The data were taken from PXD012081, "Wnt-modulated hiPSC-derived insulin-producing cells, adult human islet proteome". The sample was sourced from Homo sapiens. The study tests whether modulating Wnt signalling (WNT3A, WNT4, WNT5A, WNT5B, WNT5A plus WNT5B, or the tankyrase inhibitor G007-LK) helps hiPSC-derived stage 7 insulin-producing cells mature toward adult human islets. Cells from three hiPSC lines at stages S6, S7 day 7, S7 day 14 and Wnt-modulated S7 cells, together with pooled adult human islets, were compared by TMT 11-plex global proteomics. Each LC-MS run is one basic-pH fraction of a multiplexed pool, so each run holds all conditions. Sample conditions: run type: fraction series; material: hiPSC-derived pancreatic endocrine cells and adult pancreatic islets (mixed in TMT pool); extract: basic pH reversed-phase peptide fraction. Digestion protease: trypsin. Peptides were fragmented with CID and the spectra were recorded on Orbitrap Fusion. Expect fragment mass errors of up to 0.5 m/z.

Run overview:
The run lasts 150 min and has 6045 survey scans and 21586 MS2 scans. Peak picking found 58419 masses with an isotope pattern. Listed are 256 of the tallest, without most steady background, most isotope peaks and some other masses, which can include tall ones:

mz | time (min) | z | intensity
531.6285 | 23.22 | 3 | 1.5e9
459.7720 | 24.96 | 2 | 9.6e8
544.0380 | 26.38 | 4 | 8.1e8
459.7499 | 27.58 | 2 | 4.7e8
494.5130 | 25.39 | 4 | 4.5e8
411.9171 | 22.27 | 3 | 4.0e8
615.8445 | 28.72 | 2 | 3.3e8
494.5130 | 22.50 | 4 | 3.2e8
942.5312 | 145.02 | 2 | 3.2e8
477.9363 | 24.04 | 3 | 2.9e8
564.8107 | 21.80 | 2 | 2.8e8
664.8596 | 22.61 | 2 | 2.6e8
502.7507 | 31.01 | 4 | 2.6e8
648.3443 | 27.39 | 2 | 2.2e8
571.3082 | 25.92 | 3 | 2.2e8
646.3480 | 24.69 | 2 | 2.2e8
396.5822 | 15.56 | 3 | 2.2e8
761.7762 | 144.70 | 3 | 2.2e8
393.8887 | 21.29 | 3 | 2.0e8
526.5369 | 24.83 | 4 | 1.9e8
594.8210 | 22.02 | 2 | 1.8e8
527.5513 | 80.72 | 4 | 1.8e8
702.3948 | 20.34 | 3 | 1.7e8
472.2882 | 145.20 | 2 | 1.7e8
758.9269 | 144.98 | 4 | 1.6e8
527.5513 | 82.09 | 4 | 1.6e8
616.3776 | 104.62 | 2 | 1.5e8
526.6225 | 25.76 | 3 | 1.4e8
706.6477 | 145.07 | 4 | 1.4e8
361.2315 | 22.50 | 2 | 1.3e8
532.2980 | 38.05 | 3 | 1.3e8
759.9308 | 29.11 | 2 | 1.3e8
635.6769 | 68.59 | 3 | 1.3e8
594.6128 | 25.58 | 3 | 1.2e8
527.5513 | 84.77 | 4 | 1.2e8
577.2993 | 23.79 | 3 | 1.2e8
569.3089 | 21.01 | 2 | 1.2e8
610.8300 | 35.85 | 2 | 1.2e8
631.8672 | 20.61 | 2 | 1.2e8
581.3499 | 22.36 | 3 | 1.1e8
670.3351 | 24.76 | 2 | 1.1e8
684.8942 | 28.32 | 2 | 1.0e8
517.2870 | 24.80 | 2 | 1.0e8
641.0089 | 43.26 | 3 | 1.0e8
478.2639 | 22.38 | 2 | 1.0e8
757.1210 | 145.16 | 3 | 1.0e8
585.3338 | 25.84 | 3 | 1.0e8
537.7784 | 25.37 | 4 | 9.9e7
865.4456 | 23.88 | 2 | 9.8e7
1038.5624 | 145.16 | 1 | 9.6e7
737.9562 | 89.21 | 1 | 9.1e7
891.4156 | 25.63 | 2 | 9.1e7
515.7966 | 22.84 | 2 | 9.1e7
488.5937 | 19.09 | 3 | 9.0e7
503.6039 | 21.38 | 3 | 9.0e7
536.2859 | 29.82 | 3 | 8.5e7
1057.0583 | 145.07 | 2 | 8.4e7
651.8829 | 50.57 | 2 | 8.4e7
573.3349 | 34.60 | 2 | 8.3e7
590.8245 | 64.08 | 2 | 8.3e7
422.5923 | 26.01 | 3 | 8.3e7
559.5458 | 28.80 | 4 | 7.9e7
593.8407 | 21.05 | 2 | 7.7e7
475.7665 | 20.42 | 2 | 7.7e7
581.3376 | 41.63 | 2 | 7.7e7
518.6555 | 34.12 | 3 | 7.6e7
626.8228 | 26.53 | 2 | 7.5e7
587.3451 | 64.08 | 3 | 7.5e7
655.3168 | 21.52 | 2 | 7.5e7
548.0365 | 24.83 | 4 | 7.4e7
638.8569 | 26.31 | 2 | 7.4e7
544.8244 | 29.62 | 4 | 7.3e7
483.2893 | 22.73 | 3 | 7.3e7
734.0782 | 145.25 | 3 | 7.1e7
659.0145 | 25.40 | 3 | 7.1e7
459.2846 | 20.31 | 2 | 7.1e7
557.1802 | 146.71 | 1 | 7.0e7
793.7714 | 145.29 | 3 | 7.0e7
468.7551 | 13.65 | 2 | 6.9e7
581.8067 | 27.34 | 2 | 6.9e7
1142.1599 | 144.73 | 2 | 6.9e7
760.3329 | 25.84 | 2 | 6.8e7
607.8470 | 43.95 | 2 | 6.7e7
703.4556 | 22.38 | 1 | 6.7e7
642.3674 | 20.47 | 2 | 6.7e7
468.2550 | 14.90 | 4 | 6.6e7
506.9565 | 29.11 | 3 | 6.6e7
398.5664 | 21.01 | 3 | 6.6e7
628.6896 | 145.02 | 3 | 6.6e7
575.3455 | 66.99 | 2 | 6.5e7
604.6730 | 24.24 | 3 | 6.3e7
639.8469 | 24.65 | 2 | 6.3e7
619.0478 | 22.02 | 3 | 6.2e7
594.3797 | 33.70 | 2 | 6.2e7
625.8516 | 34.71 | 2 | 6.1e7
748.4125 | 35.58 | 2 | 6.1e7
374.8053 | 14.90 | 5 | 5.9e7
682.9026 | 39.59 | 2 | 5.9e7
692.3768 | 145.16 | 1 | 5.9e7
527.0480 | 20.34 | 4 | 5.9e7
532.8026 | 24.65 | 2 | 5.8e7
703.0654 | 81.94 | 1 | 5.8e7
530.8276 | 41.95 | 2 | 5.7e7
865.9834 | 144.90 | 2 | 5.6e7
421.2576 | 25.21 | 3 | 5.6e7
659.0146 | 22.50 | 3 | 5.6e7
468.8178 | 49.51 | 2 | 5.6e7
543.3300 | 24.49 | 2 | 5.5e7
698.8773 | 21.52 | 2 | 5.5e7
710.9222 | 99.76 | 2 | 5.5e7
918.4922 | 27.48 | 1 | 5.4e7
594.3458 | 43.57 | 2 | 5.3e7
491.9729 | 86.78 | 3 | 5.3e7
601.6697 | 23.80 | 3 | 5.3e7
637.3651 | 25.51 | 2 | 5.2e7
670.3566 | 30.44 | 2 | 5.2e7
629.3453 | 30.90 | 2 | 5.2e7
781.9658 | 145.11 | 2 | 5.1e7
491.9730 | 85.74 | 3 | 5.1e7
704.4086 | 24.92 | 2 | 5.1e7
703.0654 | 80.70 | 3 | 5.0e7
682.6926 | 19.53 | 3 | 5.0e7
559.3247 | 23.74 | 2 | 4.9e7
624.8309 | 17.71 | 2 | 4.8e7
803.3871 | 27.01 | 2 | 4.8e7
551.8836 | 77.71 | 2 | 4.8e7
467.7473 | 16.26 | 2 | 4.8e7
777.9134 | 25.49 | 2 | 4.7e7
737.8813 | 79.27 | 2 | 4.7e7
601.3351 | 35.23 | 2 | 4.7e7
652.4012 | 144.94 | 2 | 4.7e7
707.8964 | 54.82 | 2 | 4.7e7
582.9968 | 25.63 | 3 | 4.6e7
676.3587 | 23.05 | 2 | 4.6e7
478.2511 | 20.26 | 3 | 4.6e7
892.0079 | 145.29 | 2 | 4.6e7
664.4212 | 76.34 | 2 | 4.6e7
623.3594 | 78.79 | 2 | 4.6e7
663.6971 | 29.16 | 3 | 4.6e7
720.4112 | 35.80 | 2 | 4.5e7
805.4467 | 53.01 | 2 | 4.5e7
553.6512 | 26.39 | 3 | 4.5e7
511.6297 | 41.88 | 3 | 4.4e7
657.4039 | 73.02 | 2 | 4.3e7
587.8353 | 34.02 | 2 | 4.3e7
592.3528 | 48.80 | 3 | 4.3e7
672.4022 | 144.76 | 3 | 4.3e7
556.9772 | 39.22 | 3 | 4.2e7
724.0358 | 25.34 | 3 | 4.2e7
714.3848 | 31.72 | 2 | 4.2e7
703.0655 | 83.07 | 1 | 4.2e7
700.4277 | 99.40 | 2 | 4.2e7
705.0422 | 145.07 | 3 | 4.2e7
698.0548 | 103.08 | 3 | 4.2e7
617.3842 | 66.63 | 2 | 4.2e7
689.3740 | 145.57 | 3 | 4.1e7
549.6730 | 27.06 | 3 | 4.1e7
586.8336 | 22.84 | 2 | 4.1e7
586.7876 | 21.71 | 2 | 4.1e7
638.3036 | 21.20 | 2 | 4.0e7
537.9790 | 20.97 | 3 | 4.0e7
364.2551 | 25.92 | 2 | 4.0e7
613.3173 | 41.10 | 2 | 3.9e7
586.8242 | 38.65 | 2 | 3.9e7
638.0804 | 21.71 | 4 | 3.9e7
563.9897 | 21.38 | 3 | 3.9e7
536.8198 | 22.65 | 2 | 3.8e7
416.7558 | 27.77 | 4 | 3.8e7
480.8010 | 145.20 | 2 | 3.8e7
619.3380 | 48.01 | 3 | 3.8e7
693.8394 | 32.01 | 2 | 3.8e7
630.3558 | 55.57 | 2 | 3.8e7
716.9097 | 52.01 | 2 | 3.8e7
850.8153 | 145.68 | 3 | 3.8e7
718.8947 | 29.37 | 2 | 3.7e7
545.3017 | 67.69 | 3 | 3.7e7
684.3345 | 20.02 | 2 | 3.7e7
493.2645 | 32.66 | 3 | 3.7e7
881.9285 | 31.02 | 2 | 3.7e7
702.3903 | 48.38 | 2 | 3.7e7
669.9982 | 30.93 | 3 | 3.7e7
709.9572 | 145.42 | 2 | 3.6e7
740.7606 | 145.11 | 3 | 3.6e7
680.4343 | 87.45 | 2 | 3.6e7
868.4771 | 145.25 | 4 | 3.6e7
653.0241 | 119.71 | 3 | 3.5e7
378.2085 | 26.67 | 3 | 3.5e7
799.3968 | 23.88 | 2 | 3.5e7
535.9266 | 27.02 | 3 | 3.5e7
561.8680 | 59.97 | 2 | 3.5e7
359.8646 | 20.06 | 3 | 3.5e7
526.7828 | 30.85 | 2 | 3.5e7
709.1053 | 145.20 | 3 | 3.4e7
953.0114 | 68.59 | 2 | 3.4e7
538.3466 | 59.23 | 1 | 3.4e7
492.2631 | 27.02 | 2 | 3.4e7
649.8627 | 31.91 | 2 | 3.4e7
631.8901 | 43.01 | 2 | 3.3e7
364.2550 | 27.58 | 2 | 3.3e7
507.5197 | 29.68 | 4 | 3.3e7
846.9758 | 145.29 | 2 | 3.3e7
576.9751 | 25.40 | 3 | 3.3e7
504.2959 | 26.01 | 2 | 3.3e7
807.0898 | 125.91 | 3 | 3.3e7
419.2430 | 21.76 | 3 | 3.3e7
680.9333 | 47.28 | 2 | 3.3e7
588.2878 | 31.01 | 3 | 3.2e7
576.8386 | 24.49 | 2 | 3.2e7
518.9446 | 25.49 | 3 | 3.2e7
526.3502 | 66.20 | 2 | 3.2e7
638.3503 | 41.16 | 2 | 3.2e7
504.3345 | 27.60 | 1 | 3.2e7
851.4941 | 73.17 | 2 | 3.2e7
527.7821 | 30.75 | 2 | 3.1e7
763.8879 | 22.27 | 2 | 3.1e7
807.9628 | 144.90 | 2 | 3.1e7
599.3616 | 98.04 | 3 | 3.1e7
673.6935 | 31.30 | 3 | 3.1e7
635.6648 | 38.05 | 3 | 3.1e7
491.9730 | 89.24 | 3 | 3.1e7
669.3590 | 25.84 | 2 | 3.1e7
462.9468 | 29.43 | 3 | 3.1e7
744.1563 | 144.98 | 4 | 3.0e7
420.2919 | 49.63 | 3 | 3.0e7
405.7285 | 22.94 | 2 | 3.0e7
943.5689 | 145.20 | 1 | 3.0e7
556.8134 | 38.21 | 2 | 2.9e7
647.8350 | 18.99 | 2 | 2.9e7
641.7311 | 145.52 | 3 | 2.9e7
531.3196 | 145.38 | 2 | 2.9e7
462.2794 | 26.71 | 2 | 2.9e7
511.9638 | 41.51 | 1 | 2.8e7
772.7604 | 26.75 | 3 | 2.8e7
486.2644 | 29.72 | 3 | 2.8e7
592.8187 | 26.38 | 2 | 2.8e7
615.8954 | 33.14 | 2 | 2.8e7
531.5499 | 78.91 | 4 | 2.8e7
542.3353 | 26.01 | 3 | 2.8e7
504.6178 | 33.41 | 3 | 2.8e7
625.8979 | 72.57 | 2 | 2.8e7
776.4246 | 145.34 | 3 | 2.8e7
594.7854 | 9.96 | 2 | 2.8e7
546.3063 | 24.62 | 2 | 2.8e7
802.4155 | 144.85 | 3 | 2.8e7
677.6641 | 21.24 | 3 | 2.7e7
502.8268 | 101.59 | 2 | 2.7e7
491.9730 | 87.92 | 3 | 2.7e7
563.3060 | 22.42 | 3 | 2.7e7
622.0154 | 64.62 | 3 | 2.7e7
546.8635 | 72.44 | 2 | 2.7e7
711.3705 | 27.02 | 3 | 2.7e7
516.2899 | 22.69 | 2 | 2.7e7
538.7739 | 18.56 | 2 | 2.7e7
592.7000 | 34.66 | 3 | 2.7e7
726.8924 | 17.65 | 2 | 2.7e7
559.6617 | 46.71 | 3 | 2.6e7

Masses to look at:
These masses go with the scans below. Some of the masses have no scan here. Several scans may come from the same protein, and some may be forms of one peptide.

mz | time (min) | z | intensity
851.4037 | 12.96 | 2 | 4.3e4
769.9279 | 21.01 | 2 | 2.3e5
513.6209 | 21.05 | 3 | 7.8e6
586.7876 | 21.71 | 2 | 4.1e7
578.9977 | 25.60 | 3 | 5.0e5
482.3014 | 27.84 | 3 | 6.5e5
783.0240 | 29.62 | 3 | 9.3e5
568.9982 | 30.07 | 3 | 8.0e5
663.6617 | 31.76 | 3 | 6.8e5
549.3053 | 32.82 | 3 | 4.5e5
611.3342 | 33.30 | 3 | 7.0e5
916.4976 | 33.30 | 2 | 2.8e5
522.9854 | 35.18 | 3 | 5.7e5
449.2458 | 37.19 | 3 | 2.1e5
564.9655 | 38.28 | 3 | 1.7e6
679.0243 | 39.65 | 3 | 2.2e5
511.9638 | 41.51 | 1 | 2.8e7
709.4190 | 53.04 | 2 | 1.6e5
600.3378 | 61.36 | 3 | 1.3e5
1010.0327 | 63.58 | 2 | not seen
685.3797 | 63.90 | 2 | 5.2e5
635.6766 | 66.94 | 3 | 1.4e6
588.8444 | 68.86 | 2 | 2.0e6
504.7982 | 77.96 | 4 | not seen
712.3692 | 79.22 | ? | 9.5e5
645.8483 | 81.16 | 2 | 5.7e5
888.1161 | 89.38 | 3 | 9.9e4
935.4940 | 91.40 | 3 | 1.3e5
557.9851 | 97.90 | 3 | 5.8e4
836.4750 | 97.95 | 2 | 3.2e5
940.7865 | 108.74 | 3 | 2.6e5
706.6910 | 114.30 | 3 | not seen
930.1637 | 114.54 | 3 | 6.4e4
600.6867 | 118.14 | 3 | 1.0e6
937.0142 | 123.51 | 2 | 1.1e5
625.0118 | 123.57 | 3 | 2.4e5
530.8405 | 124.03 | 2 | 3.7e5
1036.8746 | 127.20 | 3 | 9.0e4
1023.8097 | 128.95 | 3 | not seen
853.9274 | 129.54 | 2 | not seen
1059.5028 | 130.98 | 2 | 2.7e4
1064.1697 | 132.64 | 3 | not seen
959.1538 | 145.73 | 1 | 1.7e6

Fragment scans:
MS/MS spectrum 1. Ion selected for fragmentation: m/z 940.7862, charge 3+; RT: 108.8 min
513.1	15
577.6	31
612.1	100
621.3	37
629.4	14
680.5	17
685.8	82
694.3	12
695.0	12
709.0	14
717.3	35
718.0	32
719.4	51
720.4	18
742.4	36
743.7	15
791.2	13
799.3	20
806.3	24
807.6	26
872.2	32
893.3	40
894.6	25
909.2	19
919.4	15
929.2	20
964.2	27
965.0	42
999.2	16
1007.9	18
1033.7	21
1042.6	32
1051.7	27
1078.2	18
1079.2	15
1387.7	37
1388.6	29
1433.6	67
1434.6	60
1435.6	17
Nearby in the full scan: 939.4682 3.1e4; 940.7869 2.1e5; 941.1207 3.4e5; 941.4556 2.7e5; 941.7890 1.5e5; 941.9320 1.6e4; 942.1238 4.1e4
Likeliest peptide: [+229.1629]-DHFLGPQESFPEENASSPFTQAR (confidence 99%)
Peaks accounted for: b8 2+ 577.6 | b9 2+ 621.3 | b3 629.4 | b10 2+ 694.3 | y13 2+ 717.3 | y6 719.4 | y6 M+1 720.4 | b4 742.4 | y14 2+ 791.2 | b5 799.3 | y7 806.3 | b12 2+ 807.6 | b13 2+ 872.2 | y8 893.3 | b14 2+ 929.2 | b16 2+ 1007.9 | b17-H2O 2+ 1042.6 | b17 2+ 1051.7 | b10 1387.7 | b10 M+1 1388.6 | y13 1433.6 | y13 M+1 1434.6

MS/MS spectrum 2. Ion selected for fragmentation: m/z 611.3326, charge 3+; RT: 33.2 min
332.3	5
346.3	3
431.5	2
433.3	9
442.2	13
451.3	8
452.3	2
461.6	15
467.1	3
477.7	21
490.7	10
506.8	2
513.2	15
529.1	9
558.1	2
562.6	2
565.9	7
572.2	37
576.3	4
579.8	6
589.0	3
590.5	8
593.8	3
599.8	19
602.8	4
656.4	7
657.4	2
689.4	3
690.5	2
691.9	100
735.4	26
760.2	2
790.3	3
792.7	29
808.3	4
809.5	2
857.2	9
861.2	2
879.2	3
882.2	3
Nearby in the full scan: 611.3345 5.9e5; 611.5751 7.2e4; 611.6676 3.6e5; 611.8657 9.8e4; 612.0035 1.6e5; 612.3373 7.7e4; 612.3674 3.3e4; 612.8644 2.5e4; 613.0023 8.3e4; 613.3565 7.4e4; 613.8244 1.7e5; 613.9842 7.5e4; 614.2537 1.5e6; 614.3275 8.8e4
Likeliest peptide: [+229.1629]-AQLGGPEAAK[+229.1629]SDET (confidence 99%)
Peaks accounted for: b7 2+ 442.2 | y4 451.3 | y4 M+1 452.3 | b8 2+ 477.7 | b9 2+ 513.2 | y9 2+ 589.0 | b5 656.4 | b5 M+1 657.4 | b10 2+ 691.9 | b11 2+ or b6-H2O 735.4 | b12 2+ 792.7 | b13 2+ 857.2

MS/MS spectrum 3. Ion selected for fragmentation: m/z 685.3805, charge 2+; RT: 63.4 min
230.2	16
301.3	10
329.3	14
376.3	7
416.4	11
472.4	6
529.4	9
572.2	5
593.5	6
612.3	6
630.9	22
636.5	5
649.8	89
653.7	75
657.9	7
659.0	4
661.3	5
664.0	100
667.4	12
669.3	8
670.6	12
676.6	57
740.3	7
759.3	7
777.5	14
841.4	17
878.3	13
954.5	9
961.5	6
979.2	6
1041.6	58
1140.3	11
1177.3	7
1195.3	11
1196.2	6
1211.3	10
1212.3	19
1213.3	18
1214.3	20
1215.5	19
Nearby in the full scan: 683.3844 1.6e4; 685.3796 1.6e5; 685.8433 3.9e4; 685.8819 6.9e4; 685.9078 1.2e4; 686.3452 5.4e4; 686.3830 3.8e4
Likeliest peptide: [+229.1629]-VSLTFTTSER (confidence 99%)
Peaks accounted for: a1 301.3 | b1 329.3 | b2 416.4 | b3 529.4 | b4-H2O 612.3 | prec-H2O 2+ 676.6 | y6 740.3 | b5 777.5 | y7 841.4 | y8 954.5 | b7-H2O 961.5 | y9 1041.6

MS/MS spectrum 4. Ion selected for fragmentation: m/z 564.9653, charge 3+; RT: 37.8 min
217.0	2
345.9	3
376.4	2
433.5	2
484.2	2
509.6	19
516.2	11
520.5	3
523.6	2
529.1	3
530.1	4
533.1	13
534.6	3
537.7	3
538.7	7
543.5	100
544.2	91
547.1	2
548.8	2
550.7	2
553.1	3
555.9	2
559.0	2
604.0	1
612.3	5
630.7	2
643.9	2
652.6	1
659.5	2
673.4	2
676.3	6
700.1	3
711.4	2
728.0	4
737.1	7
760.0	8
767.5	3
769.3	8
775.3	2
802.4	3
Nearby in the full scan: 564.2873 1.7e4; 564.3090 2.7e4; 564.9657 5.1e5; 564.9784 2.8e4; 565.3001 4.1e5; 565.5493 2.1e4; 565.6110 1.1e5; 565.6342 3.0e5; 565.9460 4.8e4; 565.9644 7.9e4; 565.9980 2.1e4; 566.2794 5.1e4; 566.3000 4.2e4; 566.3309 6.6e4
Likeliest peptide: [+229.1629]-LM[+15.9949]ADVVEEETRR (confidence 90%)
Peaks accounted for: y8 2+ 509.6 | a3 533.1 | y4-NH3 544.2 | b4 676.3 | b11 2+ 760.0

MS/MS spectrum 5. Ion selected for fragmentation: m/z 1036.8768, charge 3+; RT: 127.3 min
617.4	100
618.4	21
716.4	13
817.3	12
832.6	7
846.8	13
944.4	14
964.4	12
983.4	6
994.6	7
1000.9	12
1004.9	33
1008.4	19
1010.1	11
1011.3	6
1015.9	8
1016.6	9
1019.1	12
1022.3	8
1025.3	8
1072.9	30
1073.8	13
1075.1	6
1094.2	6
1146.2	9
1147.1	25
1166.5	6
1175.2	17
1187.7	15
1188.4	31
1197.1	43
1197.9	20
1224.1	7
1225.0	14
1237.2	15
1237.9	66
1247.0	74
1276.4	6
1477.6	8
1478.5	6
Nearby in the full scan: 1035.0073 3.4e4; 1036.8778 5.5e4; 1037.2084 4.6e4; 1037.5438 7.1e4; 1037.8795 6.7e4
Likeliest peptide: [+229.1629]-YYRITYGETGGNSPVQEFTVPGSK[+229.1629] (confidence 90%)
Peaks accounted for: y4 617.4 | y4 M+1 618.4 | y5 716.4 | y6 817.3 | b13 2+ 846.8 | b15 2+ 944.4 | y7 964.4 | b16 2+ 1008.4 | b17 2+ 1072.9 | b19-H2O 2+ or b19-NH3 2+ 1188.4 | b19 2+ 1197.1 | b20-H2O 2+ or b20-NH3 2+ 1237.9 | b20 2+ 1247.0

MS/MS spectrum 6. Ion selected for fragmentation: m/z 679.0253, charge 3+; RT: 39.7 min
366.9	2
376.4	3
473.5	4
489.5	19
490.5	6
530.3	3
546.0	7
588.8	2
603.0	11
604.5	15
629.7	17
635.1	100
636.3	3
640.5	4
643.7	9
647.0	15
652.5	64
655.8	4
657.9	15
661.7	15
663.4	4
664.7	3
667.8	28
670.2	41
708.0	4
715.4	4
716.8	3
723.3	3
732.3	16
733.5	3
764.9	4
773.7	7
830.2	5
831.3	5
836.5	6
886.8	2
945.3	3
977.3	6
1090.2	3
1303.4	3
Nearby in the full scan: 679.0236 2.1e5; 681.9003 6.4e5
Likeliest peptide: [+229.1629]-EVDEQM[+15.9949]LNVQNK[+229.1629]N (confidence 99%)
Peaks accounted for: y4 2+ 366.9 | y6 2+ 473.5 | b6 2+ 489.5 | b8 2+ or y8 2+ 603.0 | y3 604.5 | b9-H2O 2+ or b9-NH3 2+ 643.7 | b9 2+ 652.5 | y9 2+ 667.8 | y4-NH3 715.4 | y4 732.3 | y4 M+1 733.5 | y6 945.3 | b6 977.3 | b7 1090.2 | b9 1303.4

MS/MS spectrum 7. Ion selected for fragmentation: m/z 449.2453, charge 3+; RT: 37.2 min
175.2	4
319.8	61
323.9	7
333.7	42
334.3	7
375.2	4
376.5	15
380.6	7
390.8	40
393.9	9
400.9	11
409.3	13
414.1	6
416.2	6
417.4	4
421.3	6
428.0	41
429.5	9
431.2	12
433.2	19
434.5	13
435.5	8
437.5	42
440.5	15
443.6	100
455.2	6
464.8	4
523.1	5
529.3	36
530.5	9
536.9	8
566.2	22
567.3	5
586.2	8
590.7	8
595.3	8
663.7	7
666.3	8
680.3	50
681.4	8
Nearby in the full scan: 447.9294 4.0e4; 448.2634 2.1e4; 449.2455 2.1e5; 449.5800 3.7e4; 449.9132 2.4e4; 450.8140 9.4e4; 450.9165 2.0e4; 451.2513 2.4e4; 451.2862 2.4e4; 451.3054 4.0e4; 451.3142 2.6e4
Likeliest peptide: [+229.1629]-WLHNEYVR (confidence 99%)
Peaks accounted for: y1 175.2 | b3 2+ 333.7 | b4 2+ 390.8 | y6 2+ 409.3 | b1 416.2 | y3 437.5 | prec-H2O 3+ 443.6 | b5 2+ 455.2 | b2 529.3 | b2 M+1 530.5 | b6 2+ 536.9 | y4 566.2 | y4 M+1 567.3 | b7 2+ 586.2 | b3 666.3 | y5 680.3 | y5 M+1 681.4

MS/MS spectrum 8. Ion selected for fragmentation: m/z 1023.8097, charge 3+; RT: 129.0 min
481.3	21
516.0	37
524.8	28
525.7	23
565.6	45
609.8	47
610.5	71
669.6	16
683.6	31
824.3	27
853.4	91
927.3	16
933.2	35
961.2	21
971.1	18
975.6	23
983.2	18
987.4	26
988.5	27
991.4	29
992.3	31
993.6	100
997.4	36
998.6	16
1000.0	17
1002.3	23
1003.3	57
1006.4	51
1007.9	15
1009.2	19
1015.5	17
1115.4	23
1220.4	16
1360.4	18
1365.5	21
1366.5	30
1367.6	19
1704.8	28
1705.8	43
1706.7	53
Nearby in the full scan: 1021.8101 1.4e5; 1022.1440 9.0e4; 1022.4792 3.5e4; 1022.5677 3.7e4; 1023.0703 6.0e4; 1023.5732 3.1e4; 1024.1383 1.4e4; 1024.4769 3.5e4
Likeliest peptide: [+229.1629]-TFQAFHSVAFPSC[+57.0215]GPC[+57.0215]LEQQDEER (confidence 90%)
Peaks accounted for: b6 2+ 481.3 | b7 2+ 524.8 | b9 2+ 609.8 | b10 2+ 683.6 | b5 824.3 | y7 933.2 | y17-H2O 2+ 1002.3 | y11 1360.4 | b10 1365.5 | y14 1704.8

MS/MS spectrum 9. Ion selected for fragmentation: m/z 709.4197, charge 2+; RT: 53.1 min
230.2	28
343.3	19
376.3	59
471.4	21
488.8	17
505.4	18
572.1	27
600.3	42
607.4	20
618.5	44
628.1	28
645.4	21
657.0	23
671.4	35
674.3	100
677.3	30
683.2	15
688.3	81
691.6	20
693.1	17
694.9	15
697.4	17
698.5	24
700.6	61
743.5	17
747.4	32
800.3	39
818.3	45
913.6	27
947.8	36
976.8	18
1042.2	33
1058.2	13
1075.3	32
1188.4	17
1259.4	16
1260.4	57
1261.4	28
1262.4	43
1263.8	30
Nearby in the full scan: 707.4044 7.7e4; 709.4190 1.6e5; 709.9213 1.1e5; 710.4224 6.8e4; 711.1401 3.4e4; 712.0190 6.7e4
Likeliest peptide: [+229.1629]-LQEAELEK[+229.1629] (confidence 99%)
Peaks accounted for: b1 343.3 | y1 376.3 | b2 471.4 | y2 505.4 | a3 572.1 | b3 600.3 | y3 618.5 | b4 671.4 | prec-H2O 2+ 700.6 | y4 747.4 | b5 800.3 | y5 818.3 | b6 913.6 | y6 947.8 | y7 1075.3

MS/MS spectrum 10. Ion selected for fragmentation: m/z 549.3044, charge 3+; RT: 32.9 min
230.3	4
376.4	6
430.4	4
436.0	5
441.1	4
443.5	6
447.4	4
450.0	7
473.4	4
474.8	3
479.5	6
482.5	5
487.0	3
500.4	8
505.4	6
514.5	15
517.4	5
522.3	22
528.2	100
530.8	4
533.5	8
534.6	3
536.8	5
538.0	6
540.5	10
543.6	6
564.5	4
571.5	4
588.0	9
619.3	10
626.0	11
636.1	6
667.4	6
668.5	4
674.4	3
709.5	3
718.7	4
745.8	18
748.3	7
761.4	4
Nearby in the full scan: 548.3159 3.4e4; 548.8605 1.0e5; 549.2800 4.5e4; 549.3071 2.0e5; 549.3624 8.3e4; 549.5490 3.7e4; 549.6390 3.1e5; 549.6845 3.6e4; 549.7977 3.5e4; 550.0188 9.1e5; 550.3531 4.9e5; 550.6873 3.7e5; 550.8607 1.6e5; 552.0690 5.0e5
Likeliest peptide: [+229.1629]-LM[+15.9949]ALSHENEK[+229.1629] (confidence 99%)
Peaks accounted for: y1 376.4 | b7 2+ 514.5 | b8 2+ 571.5 | y3 619.3 | b4 674.4 | y4 748.3 | b5 761.4

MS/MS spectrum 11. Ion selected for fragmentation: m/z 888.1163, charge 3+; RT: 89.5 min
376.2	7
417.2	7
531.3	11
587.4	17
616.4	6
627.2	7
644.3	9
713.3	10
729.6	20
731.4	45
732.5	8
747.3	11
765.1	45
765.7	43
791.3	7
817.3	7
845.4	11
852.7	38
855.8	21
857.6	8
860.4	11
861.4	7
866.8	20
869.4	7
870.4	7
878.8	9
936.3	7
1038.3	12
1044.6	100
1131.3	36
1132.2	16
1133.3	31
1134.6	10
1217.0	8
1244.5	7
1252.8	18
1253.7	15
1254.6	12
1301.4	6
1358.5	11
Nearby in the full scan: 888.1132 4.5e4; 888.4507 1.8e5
Likeliest peptide: [+229.1629]-C[+57.0215]C[+57.0215]LQSPSRPVDC[+57.0215]ILC[+57.0215]PNK[+229.1629] (confidence 90%)
Peaks accounted for: y1 376.2 | y3 587.4 | y4 747.3 | b11 2+ 765.1 | b4 791.3 | b12 2+ 845.4 | y5 860.4 | y14 2+ 936.3 | b15 2+ 1038.3 | b7-H2O 1044.6 | y7 1133.3

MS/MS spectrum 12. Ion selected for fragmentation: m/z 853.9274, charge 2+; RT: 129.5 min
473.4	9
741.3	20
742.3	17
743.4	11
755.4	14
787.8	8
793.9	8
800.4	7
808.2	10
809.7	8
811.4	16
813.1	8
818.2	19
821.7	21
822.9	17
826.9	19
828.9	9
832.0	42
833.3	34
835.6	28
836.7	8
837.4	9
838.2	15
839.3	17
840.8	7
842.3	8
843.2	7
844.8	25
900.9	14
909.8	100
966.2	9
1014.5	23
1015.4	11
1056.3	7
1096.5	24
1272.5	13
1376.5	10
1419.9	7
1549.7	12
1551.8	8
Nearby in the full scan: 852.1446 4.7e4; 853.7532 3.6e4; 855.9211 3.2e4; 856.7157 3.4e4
Likeliest peptide: [+229.1629]-TTYC[+57.0215]LGMSEFLR (confidence 90%)
Peaks accounted for: b4 755.4 | y7 839.3 | prec-H2O 2+ 844.8 | b7 1056.3 | b9 1272.5 | y11 1376.5

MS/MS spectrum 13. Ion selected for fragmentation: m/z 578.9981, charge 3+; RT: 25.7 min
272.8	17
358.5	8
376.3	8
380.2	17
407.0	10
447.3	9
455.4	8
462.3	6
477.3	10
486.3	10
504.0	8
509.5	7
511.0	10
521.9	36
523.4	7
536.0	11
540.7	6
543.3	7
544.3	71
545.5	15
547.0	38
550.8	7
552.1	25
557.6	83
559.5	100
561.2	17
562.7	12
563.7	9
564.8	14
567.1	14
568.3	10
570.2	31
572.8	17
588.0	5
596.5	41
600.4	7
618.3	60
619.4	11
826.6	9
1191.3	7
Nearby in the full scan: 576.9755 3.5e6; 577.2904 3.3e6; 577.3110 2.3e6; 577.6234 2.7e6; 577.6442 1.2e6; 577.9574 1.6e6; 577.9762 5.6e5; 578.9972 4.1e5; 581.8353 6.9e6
Likeliest peptide: [+229.1629]-TEGTPPPPGQPAK[+229.1629] (confidence 98%)
Peaks accounted for: y3 2+ 272.8 | b5 2+ or y1-H2O 358.5 | y1 376.3 | b6 2+ 407.0 | y2 447.3 | b7 2+ 455.4 | y7 2+ 462.3 | b8 2+ 504.0 | y8 2+ 511.0 | b9-H2O 2+ 523.4 | y3 544.3 | y3 M+1 545.5 | y9 2+ 559.5 | b10 2+ 596.5 | b4-H2O 600.4 | b4 618.3 | b4 M+1 619.4 | y6 826.6

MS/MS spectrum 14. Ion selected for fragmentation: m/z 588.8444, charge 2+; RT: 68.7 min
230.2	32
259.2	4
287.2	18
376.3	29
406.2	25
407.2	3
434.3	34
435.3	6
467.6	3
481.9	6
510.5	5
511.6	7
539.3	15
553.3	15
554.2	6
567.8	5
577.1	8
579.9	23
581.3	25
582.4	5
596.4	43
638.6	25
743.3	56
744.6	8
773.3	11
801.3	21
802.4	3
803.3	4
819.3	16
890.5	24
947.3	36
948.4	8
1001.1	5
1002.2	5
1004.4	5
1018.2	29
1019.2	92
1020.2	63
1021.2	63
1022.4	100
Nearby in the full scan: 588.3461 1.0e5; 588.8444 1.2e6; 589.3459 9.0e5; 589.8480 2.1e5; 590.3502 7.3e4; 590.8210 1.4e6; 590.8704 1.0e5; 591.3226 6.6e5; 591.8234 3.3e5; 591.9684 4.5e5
Likeliest peptide: [+229.1629]-GSHLAAHVR (confidence 80%)
Peaks accounted for: a1 259.2 | b1 287.2 | y5 553.3 | y5 M+1 554.2 | prec-H2O 2+ 579.9 | y7 803.3 | y8 890.5

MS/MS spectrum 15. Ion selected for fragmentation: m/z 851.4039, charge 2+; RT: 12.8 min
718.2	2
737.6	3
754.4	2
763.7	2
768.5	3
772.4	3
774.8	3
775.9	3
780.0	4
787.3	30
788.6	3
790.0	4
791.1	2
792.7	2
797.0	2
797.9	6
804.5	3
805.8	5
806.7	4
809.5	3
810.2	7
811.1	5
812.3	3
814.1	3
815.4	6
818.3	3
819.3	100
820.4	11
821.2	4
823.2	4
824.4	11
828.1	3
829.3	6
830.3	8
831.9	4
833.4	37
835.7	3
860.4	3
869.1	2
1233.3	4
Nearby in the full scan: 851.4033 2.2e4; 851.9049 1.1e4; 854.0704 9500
Likeliest peptide: [+229.1629]-TSVTTSPQSDM[+15.9949]M[+15.9949]R (confidence 60%)
Peaks accounted for: -

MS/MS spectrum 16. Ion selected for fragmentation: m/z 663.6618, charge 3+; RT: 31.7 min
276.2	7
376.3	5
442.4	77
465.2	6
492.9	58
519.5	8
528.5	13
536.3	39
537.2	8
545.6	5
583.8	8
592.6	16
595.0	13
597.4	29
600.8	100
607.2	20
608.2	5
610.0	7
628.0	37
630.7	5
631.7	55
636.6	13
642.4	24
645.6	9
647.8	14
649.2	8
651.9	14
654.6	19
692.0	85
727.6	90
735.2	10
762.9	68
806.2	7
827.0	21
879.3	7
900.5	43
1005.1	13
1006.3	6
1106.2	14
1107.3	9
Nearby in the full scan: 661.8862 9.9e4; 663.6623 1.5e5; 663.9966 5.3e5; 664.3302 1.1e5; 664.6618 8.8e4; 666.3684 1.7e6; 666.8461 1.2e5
Likeliest peptide: [+42.0106]-M[+15.9949]FQAAGAAQATPSHDAK[+229.1629] (confidence 99%)
Peaks accounted for: y1 376.3 | y6 2+ or y11 3+ 442.4 | b3 465.2 | y7 2+ 492.9 | y8 2+ 528.5 | b4 536.3 | b4 M+1 537.2 | y9 2+ 592.6 | y16 3+ 600.8 | b5 607.2 | b5 M+1 608.2 | y10 2+ 628.0 | b13-H2O 2+ 636.6 | b13 2+ 645.6 | y12 2+ 692.0 | y13 2+ 727.6 | b7 735.2 | y14 2+ 762.9 | b8 806.2 | y15 2+ 827.0 | y16 2+ 900.5 | b10 1005.1 | b10 M+1 1006.3 | b11 1106.2 | b11 M+1 1107.3

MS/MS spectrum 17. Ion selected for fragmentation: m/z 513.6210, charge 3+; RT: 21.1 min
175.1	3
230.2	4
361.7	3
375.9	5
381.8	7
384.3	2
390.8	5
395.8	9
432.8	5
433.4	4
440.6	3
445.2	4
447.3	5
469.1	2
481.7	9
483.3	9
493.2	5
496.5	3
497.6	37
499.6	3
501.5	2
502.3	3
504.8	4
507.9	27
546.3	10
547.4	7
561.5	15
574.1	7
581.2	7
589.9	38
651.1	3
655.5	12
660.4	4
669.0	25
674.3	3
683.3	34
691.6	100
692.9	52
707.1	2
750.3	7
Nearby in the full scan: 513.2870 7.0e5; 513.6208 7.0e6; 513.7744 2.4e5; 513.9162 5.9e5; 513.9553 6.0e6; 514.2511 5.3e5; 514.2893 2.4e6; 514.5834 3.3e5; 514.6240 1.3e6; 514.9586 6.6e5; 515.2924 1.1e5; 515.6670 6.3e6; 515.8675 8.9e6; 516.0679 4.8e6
Likeliest peptide: [+229.1629]-YK[+229.1629]NEQGWR (confidence 99%)
Peaks accounted for: y1 175.1 | b4 2+ 497.6 | prec-H2O 3+ 507.9 | y4 546.3 | b5 2+ 561.5 | y7 2+ 574.1 | b6 2+ 589.9 | b7 2+ 683.3

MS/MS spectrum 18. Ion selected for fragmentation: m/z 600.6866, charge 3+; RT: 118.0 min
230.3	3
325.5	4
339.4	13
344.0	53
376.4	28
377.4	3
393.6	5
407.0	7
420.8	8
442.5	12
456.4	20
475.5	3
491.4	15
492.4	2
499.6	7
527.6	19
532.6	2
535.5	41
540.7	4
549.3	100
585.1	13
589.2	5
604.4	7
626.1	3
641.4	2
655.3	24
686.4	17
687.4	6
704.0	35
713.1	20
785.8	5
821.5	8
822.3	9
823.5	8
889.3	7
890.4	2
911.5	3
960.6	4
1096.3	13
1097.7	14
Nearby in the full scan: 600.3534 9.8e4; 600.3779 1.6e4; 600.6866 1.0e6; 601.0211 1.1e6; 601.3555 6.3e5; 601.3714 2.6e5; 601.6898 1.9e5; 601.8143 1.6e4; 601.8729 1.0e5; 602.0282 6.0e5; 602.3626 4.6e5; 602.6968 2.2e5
Likeliest peptide: [+229.1629]-M[+15.9949]LVQTHLQDLK[+229.1629] (confidence 30%)
Peaks accounted for: y1 376.4 | y10 3+ 475.5 | b3 589.2 | y3 604.4 | b10 2+ 713.1

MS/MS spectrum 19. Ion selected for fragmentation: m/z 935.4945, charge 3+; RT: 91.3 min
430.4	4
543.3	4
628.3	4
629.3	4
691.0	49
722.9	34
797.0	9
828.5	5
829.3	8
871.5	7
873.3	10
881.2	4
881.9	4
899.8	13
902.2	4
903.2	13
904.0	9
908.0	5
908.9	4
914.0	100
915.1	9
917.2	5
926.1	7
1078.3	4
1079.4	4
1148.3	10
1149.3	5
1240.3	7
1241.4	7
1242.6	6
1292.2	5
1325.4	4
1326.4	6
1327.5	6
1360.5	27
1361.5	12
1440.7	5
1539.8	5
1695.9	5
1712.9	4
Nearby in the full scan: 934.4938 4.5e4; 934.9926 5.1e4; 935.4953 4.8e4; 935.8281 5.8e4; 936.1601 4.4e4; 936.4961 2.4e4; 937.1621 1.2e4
Likeliest peptide: [+229.1629]-M[+15.9949]VGVK[+229.1629]PVGSDPDFQPELSGAGSR (confidence 90%)
Peaks accounted for: b10 2+ 722.9 | y9 873.3 | y18-NH3 2+ or y18-H2O 2+ 899.8 | b13 2+ 902.2 | b16 2+ 1079.4 | y11 1148.3 | y11 M+1 1149.3 | y13 1360.5 | y13 M+1 1361.5

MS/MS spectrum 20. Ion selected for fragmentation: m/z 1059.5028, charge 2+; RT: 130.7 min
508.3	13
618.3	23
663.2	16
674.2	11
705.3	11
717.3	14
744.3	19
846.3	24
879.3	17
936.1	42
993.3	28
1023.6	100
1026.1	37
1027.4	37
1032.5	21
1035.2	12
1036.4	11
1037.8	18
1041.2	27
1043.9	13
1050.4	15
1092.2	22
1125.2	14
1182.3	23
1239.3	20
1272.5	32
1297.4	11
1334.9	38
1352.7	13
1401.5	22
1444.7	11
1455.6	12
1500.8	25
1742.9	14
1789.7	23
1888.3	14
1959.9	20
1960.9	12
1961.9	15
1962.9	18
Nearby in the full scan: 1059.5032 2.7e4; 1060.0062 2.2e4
Likeliest peptide: [+229.1629]-VC[+57.0215]EVEFVFSEGSEASGR (confidence 99%)
Peaks accounted for: b3 618.3 | y7 663.2 | b4 717.3 | b5 846.3 | y9 879.3 | b6 993.3 | y10 1026.1 | prec-H2O 2+ 1050.4 | b7 1092.2 | y11 1125.2 | b8 1239.3 | y12 1272.5 | y13 1401.5 | b10 1455.6 | y14 1500.8 | y16 1789.7

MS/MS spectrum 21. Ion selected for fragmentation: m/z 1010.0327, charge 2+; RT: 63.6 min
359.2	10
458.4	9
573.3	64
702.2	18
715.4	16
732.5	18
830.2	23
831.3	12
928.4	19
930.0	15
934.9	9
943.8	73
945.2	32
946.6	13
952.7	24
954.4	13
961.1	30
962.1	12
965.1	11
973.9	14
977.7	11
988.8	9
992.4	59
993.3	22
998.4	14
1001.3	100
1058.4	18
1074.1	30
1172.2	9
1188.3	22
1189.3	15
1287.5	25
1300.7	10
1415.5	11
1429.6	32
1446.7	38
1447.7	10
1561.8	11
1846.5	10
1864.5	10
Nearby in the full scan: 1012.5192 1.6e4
Relative to scan 6, this peptide measures about 16.00 Da lighter. Recurring here: scan 6's y4 and y6. Shifted by that mass: scan 6's b6 to 961.1, b7 to 1074.1, b9 to 1287.5.
Likeliest peptide: [+229.1629]-EVDEQMLNVQNK[+229.1629]N (confidence 99%)
Peaks accounted for: b1 359.2 | b2 458.4 | b3 573.3 | b4 702.2 | y4 732.5 | b5 830.2 | y6-NH3 928.4 | b12 2+ 943.8 | y6 945.2 | b6 961.1 | b6 M+1 962.1 | prec-H2O 2+ 1001.3 | y7 1058.4 | b7 1074.1 | b8 1188.3 | b9 1287.5 | b10 1415.5 | y10 1446.7 | y10 M+1 1447.7 | y11 1561.8

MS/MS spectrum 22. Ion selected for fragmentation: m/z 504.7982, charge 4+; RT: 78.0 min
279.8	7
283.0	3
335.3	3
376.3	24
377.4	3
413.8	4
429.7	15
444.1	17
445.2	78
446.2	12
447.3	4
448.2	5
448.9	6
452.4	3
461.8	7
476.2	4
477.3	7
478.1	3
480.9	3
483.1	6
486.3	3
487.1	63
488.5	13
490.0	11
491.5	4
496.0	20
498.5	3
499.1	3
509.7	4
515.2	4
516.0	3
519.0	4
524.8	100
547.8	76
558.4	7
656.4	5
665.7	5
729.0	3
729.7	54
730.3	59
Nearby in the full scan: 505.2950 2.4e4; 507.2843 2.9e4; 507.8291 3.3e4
Likeliest peptide: unknown

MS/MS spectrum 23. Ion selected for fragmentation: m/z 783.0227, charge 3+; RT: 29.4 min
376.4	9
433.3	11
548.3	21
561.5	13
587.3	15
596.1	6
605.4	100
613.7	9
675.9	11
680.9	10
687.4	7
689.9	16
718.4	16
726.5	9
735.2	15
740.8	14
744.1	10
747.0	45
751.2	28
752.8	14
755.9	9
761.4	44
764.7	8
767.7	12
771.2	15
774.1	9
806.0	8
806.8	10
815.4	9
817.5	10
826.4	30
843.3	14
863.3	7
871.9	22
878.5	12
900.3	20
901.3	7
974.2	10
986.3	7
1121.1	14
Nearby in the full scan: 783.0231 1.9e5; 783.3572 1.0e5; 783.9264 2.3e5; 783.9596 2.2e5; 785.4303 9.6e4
Likeliest peptide: [+229.1629]-QGENGQMM[+15.9949]SC[+57.0215]TC[+57.0215]LGN[+0.9840]GK[+229.1629] (confidence 90%); or [+229.1629]-QGENGQM[+15.9949]MSC[+57.0215]TC[+57.0215]LGN[+0.9840]GK[+229.1629] (confidence 5%)
Peaks accounted for, taking the likeliest candidate: y1 376.4 | y2 433.3 | y3 548.3 | b8 2+ or y8-H2O 2+ 561.5 | y4-H2O 587.3 | y4 605.4 | y9 2+ 613.7 | b10-H2O 2+ 675.9 | y5 718.4 | b11-H2O 2+ 726.5 | b11 2+ 735.2 | y11 2+ 752.8 | b12 2+ or a6 815.4 | b6-NH3 826.4 | b6 843.3 | b13 2+ 871.9 | y6 878.5 | b14 2+ 900.3

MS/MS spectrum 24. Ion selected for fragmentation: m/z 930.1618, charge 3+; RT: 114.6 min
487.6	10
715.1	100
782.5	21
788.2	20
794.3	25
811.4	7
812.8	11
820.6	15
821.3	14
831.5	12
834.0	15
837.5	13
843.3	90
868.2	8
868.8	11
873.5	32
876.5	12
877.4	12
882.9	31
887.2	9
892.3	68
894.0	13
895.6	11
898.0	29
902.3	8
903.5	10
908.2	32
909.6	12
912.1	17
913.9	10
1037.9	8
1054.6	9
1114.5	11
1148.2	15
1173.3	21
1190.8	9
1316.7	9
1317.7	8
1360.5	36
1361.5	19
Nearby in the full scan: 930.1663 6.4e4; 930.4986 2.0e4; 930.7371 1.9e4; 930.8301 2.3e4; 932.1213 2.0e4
Relative to scan 19, the neutral mass is about 16.00 Da lighter. Recurring here: scan 19's y9 and y13. Shifted by that mass, divided by the ion's charge: that scan's b10 2+ to 715.1.
Likeliest peptide: [+229.1629]-MVGVK[+229.1629]PVGSDPDFQPELSGAGSR (confidence 60%)
Peaks accounted for: b5 2+ 487.6 | b10 2+ 715.1 | b12 2+ 821.3 | y9 873.5 | y18 2+ 908.2 | y13 1360.5 | y13 M+1 1361.5

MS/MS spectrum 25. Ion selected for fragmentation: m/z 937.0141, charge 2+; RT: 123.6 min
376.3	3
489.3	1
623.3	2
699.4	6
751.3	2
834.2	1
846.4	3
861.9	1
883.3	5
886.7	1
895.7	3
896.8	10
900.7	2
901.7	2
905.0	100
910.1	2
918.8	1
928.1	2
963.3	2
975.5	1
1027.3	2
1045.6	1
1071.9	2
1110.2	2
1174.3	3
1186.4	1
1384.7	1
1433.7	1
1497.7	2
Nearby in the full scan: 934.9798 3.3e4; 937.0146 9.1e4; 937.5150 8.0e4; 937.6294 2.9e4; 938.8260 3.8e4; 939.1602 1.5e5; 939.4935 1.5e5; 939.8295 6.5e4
Likeliest peptide: [+229.1629]-TYEQM[+15.9949]EFPLLK[+229.1629] (confidence 90%)
Peaks accounted for: y1 376.3 | y2 489.3 | b3 623.3 | y4 699.4 | y5 846.4 | b6 1027.3 | b7 1174.3 | b9 1384.7 | b10 1497.7

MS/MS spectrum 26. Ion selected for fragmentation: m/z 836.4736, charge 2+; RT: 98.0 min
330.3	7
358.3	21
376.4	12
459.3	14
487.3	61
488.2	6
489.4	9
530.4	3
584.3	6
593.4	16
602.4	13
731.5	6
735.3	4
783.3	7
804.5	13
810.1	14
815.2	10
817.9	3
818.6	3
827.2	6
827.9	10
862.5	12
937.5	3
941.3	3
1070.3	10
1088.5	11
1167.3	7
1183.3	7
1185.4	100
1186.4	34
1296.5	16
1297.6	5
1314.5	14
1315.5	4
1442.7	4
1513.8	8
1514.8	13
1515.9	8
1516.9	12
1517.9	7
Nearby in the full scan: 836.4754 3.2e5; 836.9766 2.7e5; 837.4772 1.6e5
Likeliest peptide: [+229.1629]-QEPPEMELLK[+229.1629] (confidence 99%)
Peaks accounted for: a1 330.3 | b1 or y1-H2O 358.3 | y1 376.4 | a2 459.3 | b2 487.3 | b2 M+1 488.2 | y2 489.4 | y8 2+ 593.4 | y3 602.4 | y4 731.5 | b5 810.1 | y5 862.5 | b6 941.3 | b7 1070.3 | y7 1088.5 | b8 1183.3 | y8 1185.4 | y8 M+1 1186.4 | b9 1296.5 | y9 1314.5 | y9 M+1 1315.5

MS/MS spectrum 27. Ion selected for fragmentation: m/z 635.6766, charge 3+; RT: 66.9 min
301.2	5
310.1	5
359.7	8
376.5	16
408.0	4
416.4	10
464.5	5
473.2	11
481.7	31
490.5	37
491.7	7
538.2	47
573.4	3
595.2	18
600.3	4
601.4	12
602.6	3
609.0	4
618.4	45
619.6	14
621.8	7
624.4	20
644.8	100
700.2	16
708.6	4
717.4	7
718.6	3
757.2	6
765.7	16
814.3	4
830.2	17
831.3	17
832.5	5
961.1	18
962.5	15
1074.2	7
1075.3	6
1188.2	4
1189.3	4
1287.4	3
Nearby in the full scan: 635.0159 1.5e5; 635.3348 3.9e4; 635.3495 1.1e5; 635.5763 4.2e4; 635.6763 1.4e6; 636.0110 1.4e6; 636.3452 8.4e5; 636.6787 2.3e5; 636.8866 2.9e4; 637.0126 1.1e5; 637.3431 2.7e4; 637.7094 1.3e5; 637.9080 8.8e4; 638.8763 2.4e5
Compared with scan 21, the neutral mass is about 114.04 Da lighter. The peaks in common include scan 21's b3, b5, b6 and b9. Moved by the same mass: that scan's y4 to 618.4 (y3 here), y6 to 831.3 (y5 here).
Likeliest peptide: [+229.1629]-EVDEQMLNVQNK[+229.1629] (confidence 99%)
Peaks accounted for: y5 2+ 416.4 | y6 2+ or y2-NH3 473.2 | b6 2+ 481.7 | y2 490.5 | y2 M+1 491.7 | y7 2+ or b7 2+ 538.2 | b3 573.4 | b8 2+ 595.2 | y3-H2O 600.3 | y3-NH3 601.4 | y3 618.4 | y3 M+1 619.6 | b9 2+ 644.8 | y4 717.4 | y4 M+1 718.6 | b11 2+ 765.7 | y5-NH3 814.3 | b5 830.2 | y5 831.3 | b6 961.1 | b9 1287.4

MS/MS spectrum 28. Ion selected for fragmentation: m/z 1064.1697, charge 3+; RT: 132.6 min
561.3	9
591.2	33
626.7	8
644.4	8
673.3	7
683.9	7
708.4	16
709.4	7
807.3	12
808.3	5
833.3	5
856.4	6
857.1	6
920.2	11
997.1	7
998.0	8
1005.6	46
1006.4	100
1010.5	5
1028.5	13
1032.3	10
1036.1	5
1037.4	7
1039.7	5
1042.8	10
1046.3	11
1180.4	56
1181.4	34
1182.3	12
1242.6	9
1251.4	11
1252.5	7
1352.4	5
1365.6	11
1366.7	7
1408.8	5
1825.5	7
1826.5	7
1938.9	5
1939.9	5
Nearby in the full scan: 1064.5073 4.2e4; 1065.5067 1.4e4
Likeliest peptide: [+229.1629]-DSLQC[+57.0215]TC[+57.0215]EEMNDINAPYLVM[+15.9949]GQK[+229.1629] (confidence 90%)
Peaks accounted for: y3 561.3 | y8 2+ 591.2 | y9 2+ 626.7 | b4 673.3 | y4 708.4 | y4 M+1 709.4 | y5 807.3 | y5 M+1 808.3 | b5 833.3 | y6 or y14 2+ 920.2 | b15 2+ 1005.6 | y8 1180.4 | y8 M+1 1181.4 | y9 1251.4 | y9 M+1 1252.5 | b9 1352.4 | y10 1365.6 | y10 M+1 1366.7 | b13 1825.5 | b13 M+1 1826.5

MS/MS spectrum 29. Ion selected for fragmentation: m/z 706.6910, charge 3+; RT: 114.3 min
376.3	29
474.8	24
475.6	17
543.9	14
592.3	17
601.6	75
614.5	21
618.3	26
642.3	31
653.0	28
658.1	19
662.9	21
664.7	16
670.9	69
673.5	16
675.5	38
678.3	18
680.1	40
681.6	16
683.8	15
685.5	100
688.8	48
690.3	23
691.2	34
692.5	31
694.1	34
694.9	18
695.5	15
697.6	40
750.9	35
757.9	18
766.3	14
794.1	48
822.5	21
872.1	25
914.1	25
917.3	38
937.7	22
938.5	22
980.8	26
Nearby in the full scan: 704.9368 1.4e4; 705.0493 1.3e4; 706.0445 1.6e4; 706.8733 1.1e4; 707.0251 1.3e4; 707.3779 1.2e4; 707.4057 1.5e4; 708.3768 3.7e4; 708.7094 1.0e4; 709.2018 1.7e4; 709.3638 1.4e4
Likeliest peptide: [+229.1629]-FPGGLSEPEEDIGDTAVR (confidence 90%)
Peaks accounted for: y11 2+ 601.6 | y6 618.3 | b11-H2O 2+ 685.5 | b12 2+ 750.9 | y14 2+ 766.3 | b16-H2O 2+ 914.1 | b7 917.3

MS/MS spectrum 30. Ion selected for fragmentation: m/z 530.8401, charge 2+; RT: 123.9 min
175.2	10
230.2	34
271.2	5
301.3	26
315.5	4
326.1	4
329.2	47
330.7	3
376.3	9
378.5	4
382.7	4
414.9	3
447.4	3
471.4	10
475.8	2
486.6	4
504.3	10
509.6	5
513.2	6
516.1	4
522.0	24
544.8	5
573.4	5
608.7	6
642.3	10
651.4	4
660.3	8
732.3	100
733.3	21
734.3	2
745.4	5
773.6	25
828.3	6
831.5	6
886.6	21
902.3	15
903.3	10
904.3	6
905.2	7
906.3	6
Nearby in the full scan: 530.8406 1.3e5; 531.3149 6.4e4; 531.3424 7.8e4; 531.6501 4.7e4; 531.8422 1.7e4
Likeliest peptide: [+229.1629]-VPFSLLR (confidence 95%)
Peaks accounted for: y1 175.2 | y2-NH3 271.2 | a1 301.3 | b1 329.2 | y4-NH3 471.4 | prec-H2O 2+ 522.0 | b3 573.4 | b4-H2O 642.3 | b4 660.3 | y6 732.3 | y6 M+1 733.3 | b5 773.6 | b6 886.6

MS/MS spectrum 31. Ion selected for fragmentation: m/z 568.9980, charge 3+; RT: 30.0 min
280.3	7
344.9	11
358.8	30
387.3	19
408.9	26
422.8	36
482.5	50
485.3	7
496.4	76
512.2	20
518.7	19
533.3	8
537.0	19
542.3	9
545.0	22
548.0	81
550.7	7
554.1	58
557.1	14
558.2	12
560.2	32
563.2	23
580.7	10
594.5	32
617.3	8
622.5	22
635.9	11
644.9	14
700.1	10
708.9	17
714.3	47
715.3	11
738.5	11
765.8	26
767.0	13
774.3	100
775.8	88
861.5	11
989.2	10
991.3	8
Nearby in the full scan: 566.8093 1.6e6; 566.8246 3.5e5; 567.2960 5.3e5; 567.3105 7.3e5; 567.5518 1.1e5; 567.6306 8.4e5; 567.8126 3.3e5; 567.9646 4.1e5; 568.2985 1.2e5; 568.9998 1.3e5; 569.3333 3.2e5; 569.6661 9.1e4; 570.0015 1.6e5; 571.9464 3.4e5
Likeliest peptide: [+229.1629]-K[+229.1629]EGAFPVTQNR (confidence 99%)
Peaks accounted for: b2 2+ 358.8 | b3 2+ 387.3 | b4 2+ 422.8 | b5 2+ 496.4 | b6 2+ 545.0 | y10-H2O 2+ 550.7 | y10 2+ 560.2 | prec-H2O 3+ 563.2 | b7 2+ 594.5 | y5 617.3 | b8-H2O 2+ 635.9 | b8 2+ 644.9 | b9-H2O 2+ 700.1 | b9 2+ 708.9 | y6 714.3 | y6 M+1 715.3 | b10 2+ 765.8 | y7 861.5

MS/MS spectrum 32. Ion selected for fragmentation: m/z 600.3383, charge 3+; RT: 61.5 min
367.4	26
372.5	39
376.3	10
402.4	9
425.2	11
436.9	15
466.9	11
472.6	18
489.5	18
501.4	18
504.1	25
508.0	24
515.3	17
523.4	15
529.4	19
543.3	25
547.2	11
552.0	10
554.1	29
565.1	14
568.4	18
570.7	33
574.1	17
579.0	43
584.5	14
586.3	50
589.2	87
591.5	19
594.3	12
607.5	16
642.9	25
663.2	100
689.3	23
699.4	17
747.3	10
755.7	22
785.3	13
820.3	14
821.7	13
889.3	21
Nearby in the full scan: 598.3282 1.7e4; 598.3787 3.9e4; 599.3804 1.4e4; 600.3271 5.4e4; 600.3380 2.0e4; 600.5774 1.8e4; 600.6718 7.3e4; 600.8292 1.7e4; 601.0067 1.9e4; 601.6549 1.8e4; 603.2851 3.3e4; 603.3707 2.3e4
Likeliest peptide: [+229.1629]-RLEDEAAAQALIGGR (confidence 99%)
Peaks accounted for: b4 2+ 372.5 | y4 402.4 | b5 2+ 436.9 | b7 2+ 508.0 | y5 515.3 | b8 2+ 543.3 | y6 586.3 | b9 2+ 607.5 | b10 2+ 642.9 | b11 2+ 699.4 | y8 785.3

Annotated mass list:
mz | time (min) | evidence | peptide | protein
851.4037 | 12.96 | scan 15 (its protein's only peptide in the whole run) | [+229.1629]-TSVTTSPQSDM[+15.9949]M[+15.9949]R (uncertain) | MCM3AP, if the peptide is right (rests on one peptide)
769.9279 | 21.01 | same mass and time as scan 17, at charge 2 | [+229.1629]-YK[+229.1629]NEQGWR | SMARCC1
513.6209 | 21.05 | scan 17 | [+229.1629]-YK[+229.1629]NEQGWR | SMARCC1
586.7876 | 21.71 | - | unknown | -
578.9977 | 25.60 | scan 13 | [+229.1629]-TEGTPPPPGQPAK[+229.1629] | HECTD4
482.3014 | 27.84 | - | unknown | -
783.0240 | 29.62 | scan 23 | [+229.1629]-QGENGQMM[+15.9949]SC[+57.0215]TC[+57.0215]LGN[+0.9840]GK[+229.1629] (site uncertain) | FN1
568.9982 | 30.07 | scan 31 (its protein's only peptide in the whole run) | [+229.1629]-K[+229.1629]EGAFPVTQNR | COG1 (rests on one peptide)
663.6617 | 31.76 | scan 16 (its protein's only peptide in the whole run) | [+42.0106]-M[+15.9949]FQAAGAAQATPSHDAK[+229.1629] | LIMD2 (rests on one peptide)
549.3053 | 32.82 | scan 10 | [+229.1629]-LM[+15.9949]ALSHENEK[+229.1629] | OPTN
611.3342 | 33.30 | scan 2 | [+229.1629]-AQLGGPEAAK[+229.1629]SDET | HSPB1
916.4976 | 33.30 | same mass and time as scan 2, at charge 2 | [+229.1629]-AQLGGPEAAK[+229.1629]SDET | HSPB1
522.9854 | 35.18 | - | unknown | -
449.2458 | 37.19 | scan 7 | [+229.1629]-WLHNEYVR | UNC13B
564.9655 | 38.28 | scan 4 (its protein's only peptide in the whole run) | [+229.1629]-LM[+15.9949]ADVVEEETRR | DCP1A (rests on one peptide)
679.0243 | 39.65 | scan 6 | [+229.1629]-EVDEQM[+15.9949]LNVQNK[+229.1629]N | TUBB4B (or a close relative)
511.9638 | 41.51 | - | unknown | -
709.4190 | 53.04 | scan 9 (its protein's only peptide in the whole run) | [+229.1629]-LQEAELEK[+229.1629] | MSX2 (or a close relative) (rests on one peptide)
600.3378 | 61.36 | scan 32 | [+229.1629]-RLEDEAAAQALIGGR | PDIA2
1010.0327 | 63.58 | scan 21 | [+229.1629]-EVDEQMLNVQNK[+229.1629]N | TUBB4B (or a close relative)
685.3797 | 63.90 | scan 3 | [+229.1629]-VSLTFTTSER | OBSL1
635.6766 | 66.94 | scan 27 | [+229.1629]-EVDEQMLNVQNK[+229.1629] | TUBB4B (or a close relative)
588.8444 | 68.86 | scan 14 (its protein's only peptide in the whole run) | [+229.1629]-GSHLAAHVR (uncertain) | ZNF316, if the peptide is right (rests on one peptide)
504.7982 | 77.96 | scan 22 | unknown | -
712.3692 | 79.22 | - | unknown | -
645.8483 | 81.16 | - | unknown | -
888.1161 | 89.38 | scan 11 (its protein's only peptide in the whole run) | [+229.1629]-C[+57.0215]C[+57.0215]LQSPSRPVDC[+57.0215]ILC[+57.0215]PNK[+229.1629] | BRPF3 (rests on one peptide)
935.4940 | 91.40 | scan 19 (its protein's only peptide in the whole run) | [+229.1629]-M[+15.9949]VGVK[+229.1629]PVGSDPDFQPELSGAGSR | TXNL1 (rests on one peptide)
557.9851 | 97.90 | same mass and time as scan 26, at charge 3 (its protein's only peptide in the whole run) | [+229.1629]-QEPPEMELLK[+229.1629] | TRAPPC8 (rests on one peptide)
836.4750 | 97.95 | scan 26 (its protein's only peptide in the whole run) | [+229.1629]-QEPPEMELLK[+229.1629] | TRAPPC8 (rests on one peptide)
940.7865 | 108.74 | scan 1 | [+229.1629]-DHFLGPQESFPEENASSPFTQAR | UNC13B
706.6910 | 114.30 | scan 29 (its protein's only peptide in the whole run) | [+229.1629]-FPGGLSEPEEDIGDTAVR | NUDT6 (rests on one peptide)
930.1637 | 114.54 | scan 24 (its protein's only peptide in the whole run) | [+229.1629]-MVGVK[+229.1629]PVGSDPDFQPELSGAGSR (uncertain) | TXNL1, if the peptide is right (rests on one peptide)
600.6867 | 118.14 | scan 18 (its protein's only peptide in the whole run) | [+229.1629]-M[+15.9949]LVQTHLQDLK[+229.1629] (only a guess) | SEPTIN1, if the peptide is right (rests on one peptide)
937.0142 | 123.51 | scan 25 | [+229.1629]-TYEQM[+15.9949]EFPLLK[+229.1629] | ADNP
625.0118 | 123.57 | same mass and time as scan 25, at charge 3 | [+229.1629]-TYEQM[+15.9949]EFPLLK[+229.1629] | ADNP
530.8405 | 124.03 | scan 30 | [+229.1629]-VPFSLLR | HSPB1
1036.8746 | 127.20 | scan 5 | [+229.1629]-YYRITYGETGGNSPVQEFTVPGSK[+229.1629] | FN1
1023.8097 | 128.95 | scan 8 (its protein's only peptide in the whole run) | [+229.1629]-TFQAFHSVAFPSC[+57.0215]GPC[+57.0215]LEQQDEER | RECQL4 (rests on one peptide)
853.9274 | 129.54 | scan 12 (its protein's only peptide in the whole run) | [+229.1629]-TTYC[+57.0215]LGMSEFLR | GPN2 (rests on one peptide)
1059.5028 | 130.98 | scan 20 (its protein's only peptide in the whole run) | [+229.1629]-VC[+57.0215]EVEFVFSEGSEASGR | LRWD1 (rests on one peptide)
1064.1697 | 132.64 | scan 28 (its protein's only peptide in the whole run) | [+229.1629]-DSLQC[+57.0215]TC[+57.0215]EEMNDINAPYLVM[+15.9949]GQK[+229.1629] | SFRP2 (rests on one peptide)
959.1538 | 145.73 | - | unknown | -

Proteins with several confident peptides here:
- Scans 1 and 7: 2 peptides of Protein unc-13 homolog B (UNC13B, O14795). These scans cover residues 351-373 and 1042-1049 of its 1591 residues.
- Scans 2 and 30: 2 peptides of Heat shock protein beta-1 (HSPB1, P04792). These scans cover residues 6-12 and 189-202 of its 205 residues.
- Scans 5 and 23: 2 peptides of Fibronectin (FN1, P02751). These scans cover residues 1568-1591 and 2358-2374 of its 2477 residues.
- Scans 6, 21 and 27: 2 peptides of Tubulin beta-4B chain (TUBB4B, P68371). These scans cover residues 325-337 of its 445 residues. Each could also come from a close relative.